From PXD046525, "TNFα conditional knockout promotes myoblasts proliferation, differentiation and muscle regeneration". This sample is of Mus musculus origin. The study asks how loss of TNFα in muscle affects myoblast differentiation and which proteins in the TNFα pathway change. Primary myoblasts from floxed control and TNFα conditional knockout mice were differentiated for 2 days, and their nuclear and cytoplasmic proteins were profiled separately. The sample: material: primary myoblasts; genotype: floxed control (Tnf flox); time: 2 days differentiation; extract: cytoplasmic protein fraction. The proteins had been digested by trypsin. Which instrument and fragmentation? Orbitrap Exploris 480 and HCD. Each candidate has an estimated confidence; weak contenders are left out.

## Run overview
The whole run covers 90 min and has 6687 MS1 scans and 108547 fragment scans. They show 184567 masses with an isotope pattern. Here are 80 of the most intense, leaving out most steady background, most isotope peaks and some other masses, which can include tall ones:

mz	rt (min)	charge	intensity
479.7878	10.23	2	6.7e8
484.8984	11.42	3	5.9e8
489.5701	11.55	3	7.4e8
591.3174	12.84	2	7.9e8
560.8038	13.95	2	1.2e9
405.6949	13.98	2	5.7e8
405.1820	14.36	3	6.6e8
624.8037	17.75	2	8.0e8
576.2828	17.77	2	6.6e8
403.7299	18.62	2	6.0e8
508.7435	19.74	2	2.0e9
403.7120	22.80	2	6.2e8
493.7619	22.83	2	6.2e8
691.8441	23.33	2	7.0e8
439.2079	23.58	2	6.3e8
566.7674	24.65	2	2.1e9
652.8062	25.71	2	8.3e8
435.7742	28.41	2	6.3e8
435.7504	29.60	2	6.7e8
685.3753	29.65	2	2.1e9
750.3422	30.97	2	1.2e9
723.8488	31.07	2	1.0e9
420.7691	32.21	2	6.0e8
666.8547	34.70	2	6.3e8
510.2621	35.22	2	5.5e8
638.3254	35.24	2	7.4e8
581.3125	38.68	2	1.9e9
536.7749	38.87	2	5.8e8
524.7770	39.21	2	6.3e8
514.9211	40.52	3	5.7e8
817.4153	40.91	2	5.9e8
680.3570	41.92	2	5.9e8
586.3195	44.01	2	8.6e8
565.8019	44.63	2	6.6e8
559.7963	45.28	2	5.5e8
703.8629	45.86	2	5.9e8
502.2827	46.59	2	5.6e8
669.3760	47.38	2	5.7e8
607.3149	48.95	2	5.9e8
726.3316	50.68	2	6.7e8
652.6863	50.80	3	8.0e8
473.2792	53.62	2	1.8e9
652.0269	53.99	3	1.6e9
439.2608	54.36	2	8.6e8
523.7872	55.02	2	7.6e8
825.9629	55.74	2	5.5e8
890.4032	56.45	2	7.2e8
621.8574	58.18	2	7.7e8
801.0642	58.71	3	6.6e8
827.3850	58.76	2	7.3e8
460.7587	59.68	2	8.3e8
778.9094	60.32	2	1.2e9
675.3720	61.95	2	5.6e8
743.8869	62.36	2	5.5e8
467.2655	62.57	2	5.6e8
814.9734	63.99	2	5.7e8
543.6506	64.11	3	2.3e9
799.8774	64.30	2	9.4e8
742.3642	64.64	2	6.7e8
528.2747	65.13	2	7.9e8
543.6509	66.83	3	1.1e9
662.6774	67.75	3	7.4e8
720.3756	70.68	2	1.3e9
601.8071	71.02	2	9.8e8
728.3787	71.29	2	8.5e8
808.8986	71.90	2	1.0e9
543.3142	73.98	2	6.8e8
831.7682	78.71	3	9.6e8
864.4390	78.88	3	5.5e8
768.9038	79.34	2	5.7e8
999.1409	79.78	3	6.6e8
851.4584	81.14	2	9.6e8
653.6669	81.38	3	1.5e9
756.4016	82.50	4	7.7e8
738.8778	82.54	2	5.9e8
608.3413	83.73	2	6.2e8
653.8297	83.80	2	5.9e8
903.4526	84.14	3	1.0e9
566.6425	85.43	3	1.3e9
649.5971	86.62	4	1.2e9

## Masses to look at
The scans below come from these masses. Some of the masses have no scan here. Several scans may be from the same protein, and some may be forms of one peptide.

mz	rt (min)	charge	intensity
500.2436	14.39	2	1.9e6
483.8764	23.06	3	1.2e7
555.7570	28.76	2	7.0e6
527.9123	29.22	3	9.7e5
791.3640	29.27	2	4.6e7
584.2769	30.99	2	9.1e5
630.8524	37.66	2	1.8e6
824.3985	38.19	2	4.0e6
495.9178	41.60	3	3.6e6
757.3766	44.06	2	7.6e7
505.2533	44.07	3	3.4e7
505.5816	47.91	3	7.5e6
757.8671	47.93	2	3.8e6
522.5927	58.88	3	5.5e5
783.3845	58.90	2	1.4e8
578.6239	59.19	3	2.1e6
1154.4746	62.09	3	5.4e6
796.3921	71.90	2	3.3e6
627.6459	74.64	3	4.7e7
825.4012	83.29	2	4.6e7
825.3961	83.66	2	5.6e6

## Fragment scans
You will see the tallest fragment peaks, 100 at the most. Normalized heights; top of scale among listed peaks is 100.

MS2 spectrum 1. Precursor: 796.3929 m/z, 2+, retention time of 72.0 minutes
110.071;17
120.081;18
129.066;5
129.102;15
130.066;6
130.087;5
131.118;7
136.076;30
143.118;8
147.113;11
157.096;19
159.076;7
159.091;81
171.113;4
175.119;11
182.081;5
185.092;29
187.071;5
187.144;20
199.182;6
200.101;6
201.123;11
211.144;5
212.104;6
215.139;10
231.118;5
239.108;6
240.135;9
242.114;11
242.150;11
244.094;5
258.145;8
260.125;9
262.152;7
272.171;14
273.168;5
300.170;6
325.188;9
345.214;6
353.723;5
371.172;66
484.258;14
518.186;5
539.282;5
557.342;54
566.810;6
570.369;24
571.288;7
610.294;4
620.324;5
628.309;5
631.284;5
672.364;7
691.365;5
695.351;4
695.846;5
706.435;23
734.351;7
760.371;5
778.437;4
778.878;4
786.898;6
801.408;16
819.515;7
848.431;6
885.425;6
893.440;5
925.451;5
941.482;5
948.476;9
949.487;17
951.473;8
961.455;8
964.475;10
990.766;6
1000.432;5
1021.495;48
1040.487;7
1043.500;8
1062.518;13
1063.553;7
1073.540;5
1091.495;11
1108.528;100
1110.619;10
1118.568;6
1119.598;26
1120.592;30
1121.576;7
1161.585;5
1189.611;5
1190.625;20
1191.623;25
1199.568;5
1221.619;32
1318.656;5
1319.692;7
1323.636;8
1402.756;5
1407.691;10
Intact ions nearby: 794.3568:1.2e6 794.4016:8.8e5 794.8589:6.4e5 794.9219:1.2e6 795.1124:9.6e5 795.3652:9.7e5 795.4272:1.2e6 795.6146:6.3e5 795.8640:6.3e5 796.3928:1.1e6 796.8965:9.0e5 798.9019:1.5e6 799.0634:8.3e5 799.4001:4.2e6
Explained peaks: y1 +R 175.119, y2 +S 262.152, y5 +PVV 557.342, y6 +D 672.364, y7 +E 801.408, y8 +Y 964.475, y9 +G 1021.495, y10 +S 1108.528, y11 +L 1221.619, y12 +W 1407.691, b2 +[+26.0157]-SA 185.092, b3 +W 371.172, b4 +L 484.258, b5 +S 571.288, b6 +G 628.309, y10-NH3 1091.495, y12-H2O++ 695.351, b6-H2O 610.294, a2 157.096, internal LS 201.123, internal LSG-H2O 240.135, internal LSG 258.145, internal WL 300.170, immonium Y 136.076, immonium W 159.091
Call: [+26.0157]-SAWLSGYEDPVVSR
ID confidence: very likely, 85%
Other possibilities: none
Source protein: Prolyl 4-hydroxylase subunit alpha-1 (P4ha1, Q60715)

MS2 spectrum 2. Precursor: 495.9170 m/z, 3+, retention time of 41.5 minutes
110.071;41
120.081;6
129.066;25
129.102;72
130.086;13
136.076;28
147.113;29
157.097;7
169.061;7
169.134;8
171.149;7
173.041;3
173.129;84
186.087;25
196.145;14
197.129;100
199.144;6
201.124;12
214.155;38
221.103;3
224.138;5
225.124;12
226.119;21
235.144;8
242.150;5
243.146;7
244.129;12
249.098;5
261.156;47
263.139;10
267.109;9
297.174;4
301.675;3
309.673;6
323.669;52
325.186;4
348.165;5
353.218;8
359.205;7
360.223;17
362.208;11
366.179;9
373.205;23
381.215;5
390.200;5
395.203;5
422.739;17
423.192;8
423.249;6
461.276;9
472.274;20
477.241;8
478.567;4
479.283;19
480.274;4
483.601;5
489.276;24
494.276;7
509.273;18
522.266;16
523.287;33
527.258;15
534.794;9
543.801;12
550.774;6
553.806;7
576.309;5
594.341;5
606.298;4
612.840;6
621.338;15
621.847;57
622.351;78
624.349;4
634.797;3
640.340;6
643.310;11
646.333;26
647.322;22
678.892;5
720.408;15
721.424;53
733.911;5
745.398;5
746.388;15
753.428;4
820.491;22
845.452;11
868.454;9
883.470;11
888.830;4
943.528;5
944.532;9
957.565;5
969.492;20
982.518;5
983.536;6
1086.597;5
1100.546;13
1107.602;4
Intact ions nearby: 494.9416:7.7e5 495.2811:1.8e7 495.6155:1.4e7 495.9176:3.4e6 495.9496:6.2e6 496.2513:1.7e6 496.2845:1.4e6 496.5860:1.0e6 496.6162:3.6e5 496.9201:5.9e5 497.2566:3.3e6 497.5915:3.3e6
Explained peaks: y1 +K 147.113, y3 +NE 390.200, y4 +H 527.258, y5 +I 640.340, y6 +L 753.428, y7 +D 868.454, y8 +T 969.492, y9 +M 1100.546, y9++ 550.774, y11++ +GQ 643.310, b2 +SI 201.124, y1-H2O 129.102, y1-NH3 130.086, y10-NH3++ 606.298, y11-NH3++ 634.797, a2 173.129, immonium H 110.071
Call: SIGQMTDLIHNEK
ID confidence: very likely, 85%
Other possibilities: SIGQMTDLIHENK, long shot, 15%
Source protein: Prolyl 4-hydroxylase subunit alpha-1 (P4ha1, Q60715)

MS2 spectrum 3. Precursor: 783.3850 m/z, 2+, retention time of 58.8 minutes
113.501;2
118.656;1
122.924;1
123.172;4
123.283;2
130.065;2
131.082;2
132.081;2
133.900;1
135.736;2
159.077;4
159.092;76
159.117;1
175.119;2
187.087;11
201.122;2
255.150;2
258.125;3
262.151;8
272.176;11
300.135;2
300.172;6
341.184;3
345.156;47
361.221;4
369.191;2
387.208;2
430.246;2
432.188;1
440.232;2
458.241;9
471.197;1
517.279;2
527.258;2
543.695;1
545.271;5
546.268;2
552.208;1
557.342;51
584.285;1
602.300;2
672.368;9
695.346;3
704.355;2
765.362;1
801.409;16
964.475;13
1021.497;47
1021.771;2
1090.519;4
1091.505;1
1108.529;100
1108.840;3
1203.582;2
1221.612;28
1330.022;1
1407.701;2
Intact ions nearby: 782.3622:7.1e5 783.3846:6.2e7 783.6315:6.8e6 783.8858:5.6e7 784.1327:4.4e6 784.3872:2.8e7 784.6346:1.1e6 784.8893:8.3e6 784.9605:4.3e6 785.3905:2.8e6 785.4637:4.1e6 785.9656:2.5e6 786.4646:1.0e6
Against scan 1, this peptide measures about 26.02 Da lighter. Shared peaks include that scan's y5, y6, y7, y8, y9, y10, y11 and y12. Shifted by that mass: scan 1's b2 to 159.077, b3 to 345.156, b4 to 458.241, b5 to 545.271, b6 to 602.300.
Explained peaks: y1 +R 175.119, y2 +S 262.151, y3 +V 361.221, y5 +PV 557.342, y6 +D 672.368, y7 +E 801.409, y8 +Y 964.475, y9 +G 1021.497, y10 +S 1108.529, y11 +L 1221.612, y12 +W 1407.701, y12++ 704.355, b2 +SA 159.077, b3 +W 345.156, b4 +L 458.241, b5 +S 545.271, b6 +G 602.300, b7 +Y 765.362, y10-H2O 1090.519, y10-NH3 1091.505, y12-H2O++ 695.346, b4-H2O 440.232, b5-H2O 527.258, b6-H2O 584.285, a2 131.082, a4 430.246, a5 517.279, internal LS 201.122, internal AW 258.125, internal WL-CO 272.176, internal WL 300.172, immonium W 159.092
Call: SAWLSGYEDPVVSR
ID confidence: near certain, 99%
Other possibilities: none
Source protein: Prolyl 4-hydroxylase subunit alpha-1 (P4ha1, Q60715)

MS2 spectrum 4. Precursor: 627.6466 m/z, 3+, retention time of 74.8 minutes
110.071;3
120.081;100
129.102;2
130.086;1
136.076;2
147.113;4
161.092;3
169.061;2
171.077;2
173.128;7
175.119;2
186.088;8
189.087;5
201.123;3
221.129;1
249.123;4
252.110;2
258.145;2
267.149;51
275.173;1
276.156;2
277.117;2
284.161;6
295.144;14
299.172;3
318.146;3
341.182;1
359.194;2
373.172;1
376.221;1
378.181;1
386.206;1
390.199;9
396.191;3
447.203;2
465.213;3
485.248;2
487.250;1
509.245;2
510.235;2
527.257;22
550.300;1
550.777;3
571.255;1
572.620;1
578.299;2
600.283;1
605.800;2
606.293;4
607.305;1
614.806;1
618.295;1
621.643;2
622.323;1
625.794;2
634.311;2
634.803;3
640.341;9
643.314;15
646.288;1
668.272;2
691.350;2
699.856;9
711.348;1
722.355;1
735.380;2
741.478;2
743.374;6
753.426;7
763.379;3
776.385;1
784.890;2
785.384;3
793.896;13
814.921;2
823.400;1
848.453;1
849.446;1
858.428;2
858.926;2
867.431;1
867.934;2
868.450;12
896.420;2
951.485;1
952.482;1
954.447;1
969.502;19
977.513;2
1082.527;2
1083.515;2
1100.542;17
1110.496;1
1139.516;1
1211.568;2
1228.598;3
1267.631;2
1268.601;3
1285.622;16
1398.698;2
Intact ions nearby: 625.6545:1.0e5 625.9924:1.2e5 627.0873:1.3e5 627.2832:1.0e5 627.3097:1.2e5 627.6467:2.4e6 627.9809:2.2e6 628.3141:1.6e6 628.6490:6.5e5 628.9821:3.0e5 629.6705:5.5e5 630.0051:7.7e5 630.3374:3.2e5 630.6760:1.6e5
Relative to scan 2, this peptide measures about 395.19 Da heavier. Recurring here: that scan's y4, y5, y6, y7, y8, y9, y9++ and y11++.
Explained peaks: y1 +K 147.113, y2 +E 276.156, y3 +N 390.199, y4 +H 527.257, y5 +I 640.341, y6 +L 753.426, y7 +D 868.450, y8 +T 969.502, y9 +M 1100.542, y9++ 550.777, y10 +Q 1228.598, y10++ 614.806, y11 +G 1285.622, y11++ 643.314, y12 +I 1398.698, y12++ 699.856, y13++ +S 743.374, y14++ +T 793.896, y15++ +F 867.431, b2 +FF 295.144, b3 +T 396.191, y1-H2O 129.102, y1-NH3 130.086, y2-H2O 258.145, y3-NH3 373.172, y4-H2O 509.245, y4-NH3 510.235, y8-H2O 951.485, y8-NH3 952.482, y9-H2O 1082.527, y9-NH3 1083.515, y10-NH3 1211.568, y10-H2O++ 605.800, y10-NH3++ 606.293, y11-NH3 1268.601, y11-H2O++ 634.311, y11-NH3++ 634.803, y12-NH3++ 691.350, y14-H2O++ 784.890, y14-NH3++ 785.384, y15-H2O++ 858.428, b3-H2O 378.181, b4-H2O 465.213, b5-H2O 578.299, b7-H2O 763.379, b10-H2O 1110.496, a2 267.149, precursor-H2O+++ 621.643, internal TS-CO 161.092, internal TS-H2O 171.077, internal SI-CO 173.128, internal GQ 186.088, internal TS 189.087, internal SI 201.123, internal FT-CO 221.129, internal FT 249.123, internal HN 252.110, internal IGQ 299.172, internal TSIG 359.194, internal SIGQ 386.206, immonium H 110.071, immonium F 120.081, y15-H2O++ isotope 858.926, y15++ isotope 867.934
Call: FFTSIGQMTDLIHNEK
ID confidence: near certain, 99%
Other possibilities: none
Source protein: Prolyl 4-hydroxylase subunit alpha-1 (P4ha1, Q60715)

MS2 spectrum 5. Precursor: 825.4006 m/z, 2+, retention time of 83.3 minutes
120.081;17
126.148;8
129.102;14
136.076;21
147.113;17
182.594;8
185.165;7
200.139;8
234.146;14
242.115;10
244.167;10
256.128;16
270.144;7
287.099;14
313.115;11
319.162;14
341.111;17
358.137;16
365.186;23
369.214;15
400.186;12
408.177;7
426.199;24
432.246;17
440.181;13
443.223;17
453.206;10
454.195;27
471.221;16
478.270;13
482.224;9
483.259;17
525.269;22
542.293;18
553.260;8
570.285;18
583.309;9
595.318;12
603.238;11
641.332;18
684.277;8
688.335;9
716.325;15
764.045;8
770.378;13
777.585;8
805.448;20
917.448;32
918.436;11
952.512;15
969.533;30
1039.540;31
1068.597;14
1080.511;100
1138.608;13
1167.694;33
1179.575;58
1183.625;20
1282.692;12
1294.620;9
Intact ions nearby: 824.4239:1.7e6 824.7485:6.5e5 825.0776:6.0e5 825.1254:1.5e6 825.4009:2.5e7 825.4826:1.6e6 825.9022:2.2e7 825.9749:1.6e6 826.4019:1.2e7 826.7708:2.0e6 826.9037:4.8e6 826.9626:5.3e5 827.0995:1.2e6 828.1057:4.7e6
Explained peaks: y1 +K 147.113, y2 +S 234.146, y3 +M 365.186, y4 +I 478.270, y5 +Y 641.332, y6 +E 770.378, y7 +F 917.448, y8 +Y 1080.511, y9 +V 1179.575, b4 358.137, b5 +L 471.221, b6 +V 570.285, y1-H2O 129.102, b4-NH3 341.111, b5-H2O 453.206, b5-NH3 454.195, b6-NH3 553.260, b7-NH3 716.325, a5 443.223, a6 542.293, internal N[+0.9840]GN 287.099, internal N[+0.9840]GNL 400.186, internal YFE 440.181, immonium F 120.081, immonium Y 136.076
Call: AN[+0.9840]GNLVYFEYIMSK
ID confidence: very likely, 95%
Other possibilities: none
Source protein: Prolyl 4-hydroxylase subunit alpha-1 (P4ha1, Q60715)

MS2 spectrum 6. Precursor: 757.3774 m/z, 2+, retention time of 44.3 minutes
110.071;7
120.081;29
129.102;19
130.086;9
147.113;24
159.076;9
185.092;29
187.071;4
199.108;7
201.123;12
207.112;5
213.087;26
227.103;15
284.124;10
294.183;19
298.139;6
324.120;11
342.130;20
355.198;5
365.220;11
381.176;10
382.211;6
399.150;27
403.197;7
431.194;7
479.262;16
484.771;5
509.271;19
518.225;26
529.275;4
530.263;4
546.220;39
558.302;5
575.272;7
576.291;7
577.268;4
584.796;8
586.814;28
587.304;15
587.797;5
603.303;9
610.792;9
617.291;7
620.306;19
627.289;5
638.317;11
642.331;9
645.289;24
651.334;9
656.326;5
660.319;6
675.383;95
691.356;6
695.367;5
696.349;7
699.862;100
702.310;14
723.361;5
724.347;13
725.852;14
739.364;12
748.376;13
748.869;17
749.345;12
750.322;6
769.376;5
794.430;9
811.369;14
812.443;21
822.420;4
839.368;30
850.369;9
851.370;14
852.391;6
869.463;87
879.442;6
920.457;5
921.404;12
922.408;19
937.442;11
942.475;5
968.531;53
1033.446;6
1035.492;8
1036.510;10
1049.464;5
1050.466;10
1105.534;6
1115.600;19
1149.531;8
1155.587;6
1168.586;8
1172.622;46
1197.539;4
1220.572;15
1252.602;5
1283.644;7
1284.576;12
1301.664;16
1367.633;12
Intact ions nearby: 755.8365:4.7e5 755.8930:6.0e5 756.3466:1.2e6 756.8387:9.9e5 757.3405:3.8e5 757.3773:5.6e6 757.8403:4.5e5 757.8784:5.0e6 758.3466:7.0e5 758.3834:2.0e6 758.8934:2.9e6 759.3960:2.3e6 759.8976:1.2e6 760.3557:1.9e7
Explained peaks: y1 +K 147.113, y2 +F 294.183, y3 +A 365.220, y4 +N 479.262, y6 +PV 675.383, y7 +H 812.443, y8 +G 869.463, y9 +V 968.531, y9++ 484.771, y10 +F 1115.600, y10++ 558.302, y11 +G 1172.622, y11++ 586.814, y12 +E 1301.664, y12++ 651.334, y13++ +P 699.862, b2 +DP 213.087, b3 +E 342.130, b4 +G 399.150, b5 +F 546.220, b6 +V 645.289, b7 +G 702.310, b8 +H 839.368, b10 +PV 1035.492, b11 +N 1149.531, b11++ 575.272, b12 +A 1220.572, b12++ 610.792, b13 +F 1367.633, y1-H2O 129.102, y1-NH3 130.086, y11-NH3 1155.587, y12-H2O 1283.644, y12-H2O++ 642.331, y13-NH3++ 691.356, b3-H2O 324.120, a2 185.092, a5 518.225, a6 617.291, a8 811.369, precursor-H2O++ 748.376, precursor-NH3++ 748.869, internal EG-CO 159.076, internal EG 187.071, internal PE-CO 199.108, internal PE 227.103, internal PEG 284.124, internal PVNA 382.211, internal PEGF 431.194, internal PVNAF 529.275, internal PEGFV 530.263, immonium H 110.071, immonium F 120.081
Call: DPEGFVGHPVNAFK
ID confidence: near certain, 99%
Other possibilities: none
Source protein: Prolyl 4-hydroxylase subunit alpha-1 (P4ha1, Q60715)

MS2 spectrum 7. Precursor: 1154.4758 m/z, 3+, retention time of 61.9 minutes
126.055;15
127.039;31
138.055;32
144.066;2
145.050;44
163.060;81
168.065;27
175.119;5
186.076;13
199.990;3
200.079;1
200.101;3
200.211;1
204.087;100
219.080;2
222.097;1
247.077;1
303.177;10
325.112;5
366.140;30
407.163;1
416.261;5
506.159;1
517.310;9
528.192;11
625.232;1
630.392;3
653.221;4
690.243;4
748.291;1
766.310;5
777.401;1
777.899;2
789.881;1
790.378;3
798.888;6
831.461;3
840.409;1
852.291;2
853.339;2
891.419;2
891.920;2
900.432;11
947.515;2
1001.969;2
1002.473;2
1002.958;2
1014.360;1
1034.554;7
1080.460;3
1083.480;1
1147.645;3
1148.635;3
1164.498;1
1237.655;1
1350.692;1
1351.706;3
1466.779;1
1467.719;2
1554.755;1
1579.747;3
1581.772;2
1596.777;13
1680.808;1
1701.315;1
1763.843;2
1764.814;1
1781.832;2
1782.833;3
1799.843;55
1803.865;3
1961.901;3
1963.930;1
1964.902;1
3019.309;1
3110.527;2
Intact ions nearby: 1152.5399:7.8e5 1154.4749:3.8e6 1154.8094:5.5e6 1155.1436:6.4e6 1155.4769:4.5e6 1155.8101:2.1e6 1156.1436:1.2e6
Explained peaks: y1 +R 175.119, y2 +Q 303.177, y3 +I 416.261, y4 +T 517.310, y5 +L 630.392, y7 +SN 831.461, y10 +GFI 1148.635, y12 +SD 1350.692, b2 +DM 247.077, b5 +SDG 506.159, b6 +F 653.221, b7 +I 766.310, b8 +S 853.339, b10 +NL 1080.460, b7-H2O 748.291, b11-NH3 1164.498, a2 219.080, a6 625.232, ox HexNAc fragment 138.055, ox HexNAc fragment 144.066, ox HexNAc-2H2O 168.065, ox HexNAc-H2O 186.076, ox HexNAc 204.087, ox HexHexNAc 366.140, ox Hex2HexNAc 528.192, Y0++ 798.888, Y1++ 900.432, Y2++ 1001.969, Y0 1596.777, Y1 1799.843, Y2++ isotope 1002.473
Call: DMSDGFISN[+1864.6342]LTIQR
ID confidence: very likely, 90%
Other possibilities: none
Source protein: Prolyl 4-hydroxylase subunit alpha-1 (P4ha1, Q60715)

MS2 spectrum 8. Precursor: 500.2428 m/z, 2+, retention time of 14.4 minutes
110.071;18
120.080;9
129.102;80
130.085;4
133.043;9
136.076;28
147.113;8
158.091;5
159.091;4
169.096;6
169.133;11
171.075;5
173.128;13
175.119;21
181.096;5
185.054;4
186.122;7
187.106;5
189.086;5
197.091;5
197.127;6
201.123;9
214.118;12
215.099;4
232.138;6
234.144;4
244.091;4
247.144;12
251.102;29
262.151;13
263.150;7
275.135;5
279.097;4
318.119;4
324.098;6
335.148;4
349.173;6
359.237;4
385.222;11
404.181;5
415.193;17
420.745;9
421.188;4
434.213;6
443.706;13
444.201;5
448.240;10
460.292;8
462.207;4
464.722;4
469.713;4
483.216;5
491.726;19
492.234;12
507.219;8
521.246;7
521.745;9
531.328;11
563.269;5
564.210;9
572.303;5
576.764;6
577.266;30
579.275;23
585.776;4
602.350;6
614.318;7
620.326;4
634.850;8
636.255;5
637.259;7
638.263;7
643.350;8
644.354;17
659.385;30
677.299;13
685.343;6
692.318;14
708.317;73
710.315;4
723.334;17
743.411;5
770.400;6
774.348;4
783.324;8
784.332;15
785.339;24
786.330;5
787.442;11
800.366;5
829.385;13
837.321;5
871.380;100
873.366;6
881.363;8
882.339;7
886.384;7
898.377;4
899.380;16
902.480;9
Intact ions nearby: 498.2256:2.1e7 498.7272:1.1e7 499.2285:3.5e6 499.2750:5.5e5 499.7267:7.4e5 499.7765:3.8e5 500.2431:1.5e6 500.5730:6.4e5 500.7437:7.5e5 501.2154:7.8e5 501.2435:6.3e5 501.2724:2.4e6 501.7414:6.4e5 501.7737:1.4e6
Explained peaks: y1 +R 175.119, y2 +C[+57.0215] 335.148, y4 +ML 579.275, y5 +E 708.317, y6 +Y 871.380, y1-NH3 158.091, y2-NH3 318.119, b3-NH3 404.181, precursor-NH3++ 491.726, immonium C(cam) 133.043, immonium Y 136.076
Call: KYEMLC[+57.0215]R
ID confidence: near certain, 99%
Other possibilities: none
Source protein: Prolyl 4-hydroxylase subunit alpha-1 (P4ha1, Q60715)

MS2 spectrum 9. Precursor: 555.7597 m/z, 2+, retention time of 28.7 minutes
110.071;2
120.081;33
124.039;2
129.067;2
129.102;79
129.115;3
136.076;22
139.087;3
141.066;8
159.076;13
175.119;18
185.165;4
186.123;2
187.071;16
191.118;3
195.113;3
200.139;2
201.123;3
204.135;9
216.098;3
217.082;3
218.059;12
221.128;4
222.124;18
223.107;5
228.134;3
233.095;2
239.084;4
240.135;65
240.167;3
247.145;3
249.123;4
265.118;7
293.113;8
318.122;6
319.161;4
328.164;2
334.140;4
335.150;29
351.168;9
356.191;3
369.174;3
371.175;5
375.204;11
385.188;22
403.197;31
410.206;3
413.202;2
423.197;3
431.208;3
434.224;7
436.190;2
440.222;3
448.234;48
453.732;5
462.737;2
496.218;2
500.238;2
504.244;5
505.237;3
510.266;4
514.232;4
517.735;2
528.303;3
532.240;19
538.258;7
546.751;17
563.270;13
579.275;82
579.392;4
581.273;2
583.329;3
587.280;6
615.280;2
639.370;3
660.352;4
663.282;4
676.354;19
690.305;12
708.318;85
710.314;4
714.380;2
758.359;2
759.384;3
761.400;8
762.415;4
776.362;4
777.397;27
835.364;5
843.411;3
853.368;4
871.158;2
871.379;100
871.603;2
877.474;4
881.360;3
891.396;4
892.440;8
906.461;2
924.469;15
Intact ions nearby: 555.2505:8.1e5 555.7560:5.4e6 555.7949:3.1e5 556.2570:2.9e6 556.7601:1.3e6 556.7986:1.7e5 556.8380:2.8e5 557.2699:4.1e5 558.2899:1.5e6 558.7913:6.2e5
Relative to scan 8, the neutral mass is about 111.03 Da heavier. The peaks in common include scan 8's y1, y2, y4, y5 and y6.
Explained peaks: y1 +R 175.119, y2 +C[+57.0215] 335.150, y3 +L 448.234, y4 +M 579.275, y5 +E 708.318, y6 +Y 871.379, y6++ 436.190, y7++ +K 500.238, b2 +[-17.0265]-QK 240.135, b3 +Y 403.197, b4 +E 532.240, b5 +M 663.282, b6 +L 776.362, y2-NH3 318.122, y3-NH3 431.208, y5-H2O 690.305, y6-H2O 853.368, b2-H2O 222.124, b2-NH3 223.107, b3-H2O 385.188, b4-H2O 514.232, b6-H2O 758.359, a3 375.204, a4 504.244, precursor-H2O++ 546.751, internal YE-CO 265.118, internal YE 293.113, immonium R 129.115, immonium Y 136.076
Call: [-17.0265]-QKYEMLC[+57.0215]R
ID confidence: near certain, 99%
Other possibilities: none
Source protein: Prolyl 4-hydroxylase subunit alpha-1 (P4ha1, Q60715)
Another precursor seems to contribute: GEFTIETEGK, 2+, precursor 555.77. Ions: b2 187.071, y2 204.135, b3 334.140, y4 434.224, y5 563.270, y6 676.354, y7 777.397, y8 924.469

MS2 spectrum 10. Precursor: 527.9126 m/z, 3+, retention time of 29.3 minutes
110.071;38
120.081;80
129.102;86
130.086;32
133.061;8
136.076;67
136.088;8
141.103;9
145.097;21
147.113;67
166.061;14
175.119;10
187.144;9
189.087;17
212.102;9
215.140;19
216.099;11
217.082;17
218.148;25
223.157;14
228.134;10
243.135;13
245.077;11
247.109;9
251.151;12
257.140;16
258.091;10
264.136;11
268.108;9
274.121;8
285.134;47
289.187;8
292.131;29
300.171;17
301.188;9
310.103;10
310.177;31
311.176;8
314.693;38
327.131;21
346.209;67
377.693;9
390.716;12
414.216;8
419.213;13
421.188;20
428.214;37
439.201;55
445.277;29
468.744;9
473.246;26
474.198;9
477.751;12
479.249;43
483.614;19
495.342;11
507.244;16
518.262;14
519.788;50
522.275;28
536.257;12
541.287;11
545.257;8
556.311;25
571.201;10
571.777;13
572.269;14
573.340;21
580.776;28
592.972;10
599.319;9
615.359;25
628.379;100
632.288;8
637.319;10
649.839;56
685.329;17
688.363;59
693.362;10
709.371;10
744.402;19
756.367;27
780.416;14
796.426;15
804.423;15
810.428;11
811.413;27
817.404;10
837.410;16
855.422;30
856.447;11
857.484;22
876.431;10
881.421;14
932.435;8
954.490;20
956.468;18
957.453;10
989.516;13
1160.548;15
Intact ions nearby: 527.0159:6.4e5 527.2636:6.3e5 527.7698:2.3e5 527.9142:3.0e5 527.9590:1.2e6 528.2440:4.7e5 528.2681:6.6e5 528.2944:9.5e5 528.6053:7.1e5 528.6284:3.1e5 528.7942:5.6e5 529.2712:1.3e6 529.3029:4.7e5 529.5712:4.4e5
Explained peaks: y1 +K 147.113, y2 +A 218.148, y3 +A 289.187, y3++ 145.097, y4 +G 346.209, y5 +V 445.277, y6 +Q 573.340, y7 +D 688.363, y8 +E 817.404, y9 +D 932.435, y11++ +PN 572.269, b2 +QY 292.131, b3 +F 439.201, b4 +P 536.257, y1-H2O 129.102, y1-NH3 130.086, y6-NH3 556.311, b2-H2O 274.121, b3-H2O 421.188, b5-H2O 632.288, a2 264.136, internal VGA 228.134, internal PND 327.131, internal FPND 474.198, internal PNDED 571.201, immonium F 120.081, immonium Y 136.076
Call: QYFPNDEDQVGAAK
ID confidence: near certain, 99%
Other possibilities: none
Source protein: Prolyl 4-hydroxylase subunit alpha-1 (P4ha1, Q60715)
Another precursor seems to contribute: LWAPDSPNR, 2+, precursor 528.27. Ions: y1 175.119, b2 300.171, y4 473.246, y6 685.329, y7 756.367, b8 881.421

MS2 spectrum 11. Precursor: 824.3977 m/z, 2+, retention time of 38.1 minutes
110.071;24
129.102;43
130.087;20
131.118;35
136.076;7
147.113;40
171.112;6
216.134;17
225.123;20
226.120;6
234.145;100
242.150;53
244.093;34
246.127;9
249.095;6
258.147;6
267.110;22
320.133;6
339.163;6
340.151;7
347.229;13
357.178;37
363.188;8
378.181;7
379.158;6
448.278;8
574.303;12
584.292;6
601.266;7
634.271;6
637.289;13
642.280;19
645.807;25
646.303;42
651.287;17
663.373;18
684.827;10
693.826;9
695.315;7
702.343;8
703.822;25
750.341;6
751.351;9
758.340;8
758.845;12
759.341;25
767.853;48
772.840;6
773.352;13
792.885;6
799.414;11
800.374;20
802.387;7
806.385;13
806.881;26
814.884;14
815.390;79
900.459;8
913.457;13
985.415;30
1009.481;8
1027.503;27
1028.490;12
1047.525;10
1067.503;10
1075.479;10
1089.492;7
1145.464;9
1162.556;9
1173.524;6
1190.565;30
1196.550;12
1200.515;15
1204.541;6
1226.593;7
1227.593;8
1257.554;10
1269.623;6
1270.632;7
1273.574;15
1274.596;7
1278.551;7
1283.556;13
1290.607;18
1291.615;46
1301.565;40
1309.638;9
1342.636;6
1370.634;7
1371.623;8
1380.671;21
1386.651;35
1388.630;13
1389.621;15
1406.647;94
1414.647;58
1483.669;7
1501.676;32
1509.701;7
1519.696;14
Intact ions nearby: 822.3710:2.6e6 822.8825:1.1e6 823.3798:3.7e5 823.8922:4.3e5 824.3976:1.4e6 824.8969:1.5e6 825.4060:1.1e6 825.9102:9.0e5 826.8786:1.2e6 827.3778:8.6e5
Explained peaks: y1 +K 147.113, y2 +S 234.145, y3 +I 347.229, y4 +T 448.278, y6 +TN 663.373, y7 +D[+21.9819] 800.374, y8 +L 913.457, y9 +N 1027.503, y10 +Y 1190.565, y11 +T 1291.615, y11++ 646.303, y12 +D 1406.647, y12++ 703.822, y13++ +Q 767.853, b2 +LQ 242.150, b3 +D 357.178, b8 985.415, b10 +TN 1200.515, b11 +T 1301.565, b12 +I 1414.647, b13 +S 1501.676, y1-H2O 129.102, y1-NH3 130.087, y2-H2O 216.134, y9-H2O 1009.481, y11-NH3 1274.596, y12-H2O 1388.630, y12-NH3 1389.621, y12-NH3++ 695.315, y13-H2O++ 758.845, y13-NH3++ 759.341, b2-NH3 225.123, b3-H2O 339.163, b3-NH3 340.151, b11-H2O 1283.556, b13-H2O 1483.669, a11 1273.574, a12 1386.651, precursor-H2O++ 815.390, internal QD 244.093, internal TYN 379.158, immonium Y 136.076
Call: LQDTYNLDTNTISK, carrying a sodium ion in place of a proton (+21.982 Da) at an undetermined site
ID confidence: very likely, 90%
Other possibilities: none
Source protein: Prolyl 4-hydroxylase subunit alpha-1 (P4ha1, Q60715)

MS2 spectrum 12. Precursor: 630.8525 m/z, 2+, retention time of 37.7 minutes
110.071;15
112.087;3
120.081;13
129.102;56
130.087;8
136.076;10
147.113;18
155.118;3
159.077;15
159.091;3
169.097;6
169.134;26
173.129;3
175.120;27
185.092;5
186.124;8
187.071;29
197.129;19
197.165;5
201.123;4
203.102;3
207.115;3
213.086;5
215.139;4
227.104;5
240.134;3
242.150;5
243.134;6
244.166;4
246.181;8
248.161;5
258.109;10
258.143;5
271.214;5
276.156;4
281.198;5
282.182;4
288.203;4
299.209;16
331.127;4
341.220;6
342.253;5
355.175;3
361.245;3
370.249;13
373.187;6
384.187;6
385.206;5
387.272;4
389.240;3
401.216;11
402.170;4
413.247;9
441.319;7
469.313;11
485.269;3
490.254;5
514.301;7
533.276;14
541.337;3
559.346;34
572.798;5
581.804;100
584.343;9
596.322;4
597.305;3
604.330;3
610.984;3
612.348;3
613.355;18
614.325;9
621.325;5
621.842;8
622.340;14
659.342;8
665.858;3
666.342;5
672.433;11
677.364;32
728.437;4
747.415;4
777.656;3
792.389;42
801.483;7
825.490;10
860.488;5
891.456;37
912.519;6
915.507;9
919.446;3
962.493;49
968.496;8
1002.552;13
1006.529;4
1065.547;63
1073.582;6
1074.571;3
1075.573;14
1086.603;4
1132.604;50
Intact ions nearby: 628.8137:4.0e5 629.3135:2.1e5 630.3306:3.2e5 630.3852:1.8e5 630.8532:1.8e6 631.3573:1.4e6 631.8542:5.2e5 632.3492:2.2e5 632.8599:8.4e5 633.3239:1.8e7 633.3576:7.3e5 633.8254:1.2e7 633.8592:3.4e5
Explained peaks: y1 +R 175.120, y3 +PE 401.216, y4 +L 514.301, y5 +Y 677.364, y6 +D 792.389, y7 +V 891.456, y8 +A 962.493, y9 +I 1075.573, y10 +G 1132.604, b2 +KG 186.124, b3 +I 299.209, b4 +A 370.249, b5 +V 469.313, b6 +D 584.343, b7 +Y 747.415, b8 +L 860.488, b10 +PE 1086.603, y3-NH3 384.187, y5-H2O 659.342, b2-NH3 169.097, b3-H2O 281.198, b3-NH3 282.182, a3 271.214, a4 342.253, a5 441.319, precursor-H2O++ 621.842, precursor-NH3++ 622.340, internal GIA 242.150, internal GIAV 341.220, immonium R-NH3 112.087, immonium Y 136.076
Call: KGIAVDYLPER
ID confidence: near certain, 99%
Other possibilities: none
Source protein: Prolyl 4-hydroxylase subunit alpha-1 (P4ha1, Q60715)
Another precursor seems to contribute: DAASNEIPTLTK, 2+, precursor 630.33. Ions: y1 147.113, b2 187.071, y2 248.161, b3 258.109, y3 361.245, y5 559.346, y6 672.433, y9 1002.552, y10 1073.582

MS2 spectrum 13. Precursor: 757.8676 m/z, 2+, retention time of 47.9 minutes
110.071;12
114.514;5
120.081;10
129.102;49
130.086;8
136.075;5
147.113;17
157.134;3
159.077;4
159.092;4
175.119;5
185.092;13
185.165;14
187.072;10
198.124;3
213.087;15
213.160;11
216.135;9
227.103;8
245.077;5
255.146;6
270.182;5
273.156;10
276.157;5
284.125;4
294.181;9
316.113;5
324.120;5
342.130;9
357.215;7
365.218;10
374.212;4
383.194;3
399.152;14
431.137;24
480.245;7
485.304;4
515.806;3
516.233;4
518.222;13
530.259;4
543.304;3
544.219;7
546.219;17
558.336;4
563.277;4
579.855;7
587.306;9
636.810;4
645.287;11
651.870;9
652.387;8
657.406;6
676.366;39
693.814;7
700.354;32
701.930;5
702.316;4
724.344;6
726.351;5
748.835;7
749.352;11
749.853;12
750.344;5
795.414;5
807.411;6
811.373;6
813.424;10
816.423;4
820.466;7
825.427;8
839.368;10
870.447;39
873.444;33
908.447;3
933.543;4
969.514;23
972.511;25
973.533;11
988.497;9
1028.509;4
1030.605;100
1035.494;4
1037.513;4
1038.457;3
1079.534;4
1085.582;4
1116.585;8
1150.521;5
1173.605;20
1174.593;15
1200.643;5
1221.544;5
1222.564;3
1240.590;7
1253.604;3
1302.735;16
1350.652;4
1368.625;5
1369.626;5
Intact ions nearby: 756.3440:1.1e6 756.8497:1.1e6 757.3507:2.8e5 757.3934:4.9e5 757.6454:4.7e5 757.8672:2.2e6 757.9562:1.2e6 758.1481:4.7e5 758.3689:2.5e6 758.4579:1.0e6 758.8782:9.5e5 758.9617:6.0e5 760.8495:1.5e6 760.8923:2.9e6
Against scan 6, the neutral mass is about 0.98 Da heavier. Shared peaks include that scan's b5, b6, b7, b8, b10, y1, y2 and y3. Shifted by that mass: that scan's b11 to 1150.521, b12 to 1221.544, b13 to 1368.625, y4 to 480.245, y6 to 676.366.
Explained peaks: y1 +K 147.113, y2 +F 294.181, y3 +A 365.218, y4 +N[+0.9840] 480.245, y6 +PV 676.366, y7 +H 813.424, y8 +G 870.447, y9 +V 969.514, y10 +F 1116.585, y11 +G 1173.605, y11++ 587.306, y13++ +PE 700.354, b2 +DP 213.087, b3 +E 342.130, b4 +G 399.152, b5 +F 546.219, b6 +V 645.287, b7 +G 702.316, b8 +H 839.368, b10 +PV 1035.494, b11 +N[+0.9840] 1150.521, b12 +A 1221.544, b13 +F 1368.625, y1-H2O 129.102, y1-NH3 130.086, b3-H2O 324.120, a2 185.092, a5 518.222, a8 811.373, precursor-NH3++ 749.352, internal PEG 284.125, internal PVN[+0.9840]A 383.194, internal PEGFV 530.259, immonium H 110.071, immonium F 120.081, precursor-NH3++ isotope 749.853, b13 isotope 1369.626
Call: DPEGFVGHPVN[+0.9840]AFK
ID confidence: near certain, 99%
Other possibilities: none
Source protein: Prolyl 4-hydroxylase subunit alpha-1 (P4ha1, Q60715)

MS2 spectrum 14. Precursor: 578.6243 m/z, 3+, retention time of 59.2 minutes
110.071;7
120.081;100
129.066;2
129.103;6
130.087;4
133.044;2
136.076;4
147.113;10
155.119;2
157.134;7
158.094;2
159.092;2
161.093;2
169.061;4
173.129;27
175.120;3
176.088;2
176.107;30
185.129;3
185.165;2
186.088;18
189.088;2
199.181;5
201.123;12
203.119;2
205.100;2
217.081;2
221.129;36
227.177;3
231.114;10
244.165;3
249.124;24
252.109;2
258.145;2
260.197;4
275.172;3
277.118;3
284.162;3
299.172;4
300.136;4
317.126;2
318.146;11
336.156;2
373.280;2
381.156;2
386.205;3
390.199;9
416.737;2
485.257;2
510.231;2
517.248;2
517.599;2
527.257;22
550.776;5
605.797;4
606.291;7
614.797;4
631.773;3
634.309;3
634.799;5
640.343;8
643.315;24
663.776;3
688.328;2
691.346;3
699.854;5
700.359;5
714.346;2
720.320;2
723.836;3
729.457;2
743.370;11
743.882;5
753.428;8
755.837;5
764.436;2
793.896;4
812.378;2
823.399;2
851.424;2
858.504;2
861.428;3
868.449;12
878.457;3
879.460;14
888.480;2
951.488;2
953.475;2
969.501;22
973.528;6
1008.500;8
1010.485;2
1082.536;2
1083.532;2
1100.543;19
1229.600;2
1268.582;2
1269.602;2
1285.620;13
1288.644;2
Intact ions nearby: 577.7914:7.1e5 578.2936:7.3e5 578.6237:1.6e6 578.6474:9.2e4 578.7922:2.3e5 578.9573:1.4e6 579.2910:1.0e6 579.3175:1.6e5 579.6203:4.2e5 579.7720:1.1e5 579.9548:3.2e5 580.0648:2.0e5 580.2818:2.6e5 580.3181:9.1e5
Compared with scan 4, the neutral mass is about 147.07 Da lighter. Recurring here: scan 4's y8, y9, y9++, y11, y11++, y12++, y13++ and y14++. Moved by the same mass: that scan's b3 to 249.124 (b2 here).
Explained peaks: y1 +K 147.113, y3 +NE 390.199, y4 +H 527.257, y5 +I 640.343, y6 +L 753.428, y7 +D 868.449, y8 +T 969.501, y8++ 485.257, y9 +M 1100.543, y9++ 550.776, y11 +GQ 1285.620, y11++ 643.315, y12++ +I 699.854, y13++ +S 743.370, y14++ +T 793.896, b2 +FT 249.124, b3 +S 336.156, y1-H2O 129.103, y1-NH3 130.087, y2-H2O 258.145, y4-NH3 510.231, y7-NH3 851.424, y8-H2O 951.488, y9-H2O 1082.536, y10-H2O++ 605.797, y10-NH3++ 606.291, y11-NH3++ 634.799, y12-NH3++ 691.346, b2-H2O 231.114, b3-H2O 318.146, a2 221.129, internal GQ-CO 158.094, internal TS-CO 161.093, internal SI-CO 173.129, internal GQ 186.088, internal TS 189.088, internal LI-CO 199.181, internal SI 201.123, internal TD 217.081, internal LI 227.177, internal HN 252.109, internal IGQ 299.172, internal GQM 317.126, internal SIGQ 386.205, immonium H 110.071, immonium F 120.081, y12++ isotope 700.359
Call: FTSIGQMTDLIHNEK
ID confidence: near certain, 99%
Other possibilities: none
Source protein: Prolyl 4-hydroxylase subunit alpha-1 (P4ha1, Q60715)

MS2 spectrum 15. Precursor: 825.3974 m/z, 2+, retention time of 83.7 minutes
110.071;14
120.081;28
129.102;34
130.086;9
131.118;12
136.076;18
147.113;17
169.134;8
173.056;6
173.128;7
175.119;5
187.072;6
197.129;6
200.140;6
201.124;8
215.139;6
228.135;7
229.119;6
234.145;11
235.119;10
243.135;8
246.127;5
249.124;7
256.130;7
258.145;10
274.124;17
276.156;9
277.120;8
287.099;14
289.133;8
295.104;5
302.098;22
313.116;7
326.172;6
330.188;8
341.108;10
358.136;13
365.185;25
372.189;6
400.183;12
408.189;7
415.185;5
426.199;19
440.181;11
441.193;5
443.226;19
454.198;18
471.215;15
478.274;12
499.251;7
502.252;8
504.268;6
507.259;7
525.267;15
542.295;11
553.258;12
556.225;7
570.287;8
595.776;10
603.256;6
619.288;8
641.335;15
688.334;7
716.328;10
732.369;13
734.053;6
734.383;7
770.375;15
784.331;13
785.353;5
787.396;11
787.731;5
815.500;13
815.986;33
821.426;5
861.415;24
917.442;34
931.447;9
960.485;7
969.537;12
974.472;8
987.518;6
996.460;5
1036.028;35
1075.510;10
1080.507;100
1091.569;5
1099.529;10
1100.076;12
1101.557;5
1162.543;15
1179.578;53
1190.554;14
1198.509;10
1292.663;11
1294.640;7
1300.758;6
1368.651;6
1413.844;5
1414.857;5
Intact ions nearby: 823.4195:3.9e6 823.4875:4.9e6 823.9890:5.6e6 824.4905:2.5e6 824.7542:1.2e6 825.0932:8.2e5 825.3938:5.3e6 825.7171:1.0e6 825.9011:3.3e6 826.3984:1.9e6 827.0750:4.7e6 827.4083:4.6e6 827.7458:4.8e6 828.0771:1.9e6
The same precursor as scan 5 and at about the same time. The peaks in common include scan 5's y2, y3, y4, y5, y6, y7, y8 and y9.
Explained peaks: y1 +K 147.113, y2 +S 234.145, y3 +M 365.185, y4 +I 478.274, y5 +Y 641.335, y6 +E 770.375, y7 +F 917.442, y8 +Y 1080.507, y9 +V 1179.578, y10 +L 1292.663, y12++ +GN 732.369, b2 +AN[+0.9840] 187.072, b4 +GN 358.136, b6 +LV 570.287, y1-H2O 129.102, y1-NH3 130.086, y9-NH3 1162.543, b4-NH3 341.108, b5-NH3 454.198, b6-NH3 553.258, b7-NH3 716.328, a6 542.295, internal N[+0.9840]GN 287.099, internal N[+0.9840]GNL 400.183, internal YFE 440.181, immonium F 120.081, immonium Y 136.076
Call: AN[+0.9840]GNLVYFEYIMSK
ID confidence: near certain, 99%
Other possibilities: none
Source protein: Prolyl 4-hydroxylase subunit alpha-1 (P4ha1, Q60715)

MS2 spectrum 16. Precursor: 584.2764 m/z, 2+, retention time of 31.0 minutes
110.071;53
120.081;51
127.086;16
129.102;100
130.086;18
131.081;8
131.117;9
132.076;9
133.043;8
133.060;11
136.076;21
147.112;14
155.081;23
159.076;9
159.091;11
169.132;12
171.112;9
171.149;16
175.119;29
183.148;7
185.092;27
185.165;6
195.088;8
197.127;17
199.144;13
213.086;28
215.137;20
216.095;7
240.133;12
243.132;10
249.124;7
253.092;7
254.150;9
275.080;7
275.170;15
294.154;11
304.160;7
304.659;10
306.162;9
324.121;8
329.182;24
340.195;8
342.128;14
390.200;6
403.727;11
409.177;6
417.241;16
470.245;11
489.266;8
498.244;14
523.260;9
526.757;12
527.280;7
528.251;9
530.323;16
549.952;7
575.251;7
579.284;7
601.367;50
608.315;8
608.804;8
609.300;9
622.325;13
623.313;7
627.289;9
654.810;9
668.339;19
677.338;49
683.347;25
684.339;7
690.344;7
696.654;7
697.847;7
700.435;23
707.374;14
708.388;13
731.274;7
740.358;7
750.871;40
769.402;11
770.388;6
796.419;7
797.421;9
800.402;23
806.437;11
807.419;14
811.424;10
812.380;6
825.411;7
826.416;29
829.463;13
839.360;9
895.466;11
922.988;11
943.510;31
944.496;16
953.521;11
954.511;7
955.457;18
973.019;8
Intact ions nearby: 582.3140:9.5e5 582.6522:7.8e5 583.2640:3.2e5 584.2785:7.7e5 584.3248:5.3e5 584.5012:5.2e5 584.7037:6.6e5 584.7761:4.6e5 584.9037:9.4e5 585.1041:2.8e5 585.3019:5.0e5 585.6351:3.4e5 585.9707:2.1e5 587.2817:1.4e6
Compared with scan 6, the neutral mass is about 346.20 Da lighter. Recurring here: scan 6's b2, b3 and b8. Shifted by that mass: scan 6's y4 to 133.060 (y1 here), y6 to 329.182 (y3 here), y8 to 523.260 (y5 here), y9 to 622.325 (y6 here), y10 to 769.402 (y7 here).
Explained peaks: y1 +N 133.060, y3 +PV 329.182, y5 +GH 523.260, y6 +V 622.325, y7 +F 769.402, y8 +G 826.416, y9 +E 955.457, y10++ +P 526.757, b2 +DP 213.086, b3 +E 342.128, b8 839.360, b3-H2O 324.121, a2 185.092, internal VGH 294.154, immonium H 110.071, immonium F 120.081
Call: DPEGFVGHPVN
ID confidence: near certain, 99%
Other possibilities: none
Source protein: Prolyl 4-hydroxylase subunit alpha-1 (P4ha1, Q60715)

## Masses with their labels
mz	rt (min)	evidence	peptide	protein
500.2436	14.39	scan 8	KYEMLC[+57.0215]R	P4ha1
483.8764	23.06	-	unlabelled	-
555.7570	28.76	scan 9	[-17.0265]-QKYEMLC[+57.0215]R	P4ha1
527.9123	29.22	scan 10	QYFPNDEDQVGAAK	P4ha1
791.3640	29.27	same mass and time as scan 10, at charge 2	QYFPNDEDQVGAAK	P4ha1
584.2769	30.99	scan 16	DPEGFVGHPVN	P4ha1
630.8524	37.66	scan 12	KGIAVDYLPER	P4ha1
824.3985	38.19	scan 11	LQDTYNLDTNTISK + a sodium ion in place of a proton (+21.982 Da) (site open)	P4ha1
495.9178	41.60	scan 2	SIGQMTDLIHNEK	P4ha1
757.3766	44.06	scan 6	DPEGFVGHPVNAFK	P4ha1
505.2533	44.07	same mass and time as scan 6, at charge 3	DPEGFVGHPVNAFK	P4ha1
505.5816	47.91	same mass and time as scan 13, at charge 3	DPEGFVGHPVN[+0.9840]AFK	P4ha1
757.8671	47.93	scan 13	DPEGFVGHPVN[+0.9840]AFK	P4ha1
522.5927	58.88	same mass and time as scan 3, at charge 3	SAWLSGYEDPVVSR	P4ha1
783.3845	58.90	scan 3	SAWLSGYEDPVVSR	P4ha1
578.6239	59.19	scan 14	FTSIGQMTDLIHNEK	P4ha1
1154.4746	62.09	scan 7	DMSDGFISN[+1864.6342]LTIQR	P4ha1
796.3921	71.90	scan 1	[+26.0157]-SAWLSGYEDPVVSR	P4ha1
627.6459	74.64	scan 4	FFTSIGQMTDLIHNEK	P4ha1
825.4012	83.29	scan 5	AN[+0.9840]GNLVYFEYIMSK	P4ha1
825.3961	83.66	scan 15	AN[+0.9840]GNLVYFEYIMSK	P4ha1

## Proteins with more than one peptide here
- Scans 1, 2, 3, 4, 5, 6, 7, 8, 9, 10, 11, 12, 13, 14, 15 and 16: 13 peptides of Prolyl 4-hydroxylase subunit alpha-1 (P4ha1, Q60715). These scans cover residues 21-36, 73-86, 105-132, 137-150, 241-254, 276-294 and 383-396 of its 534 residues.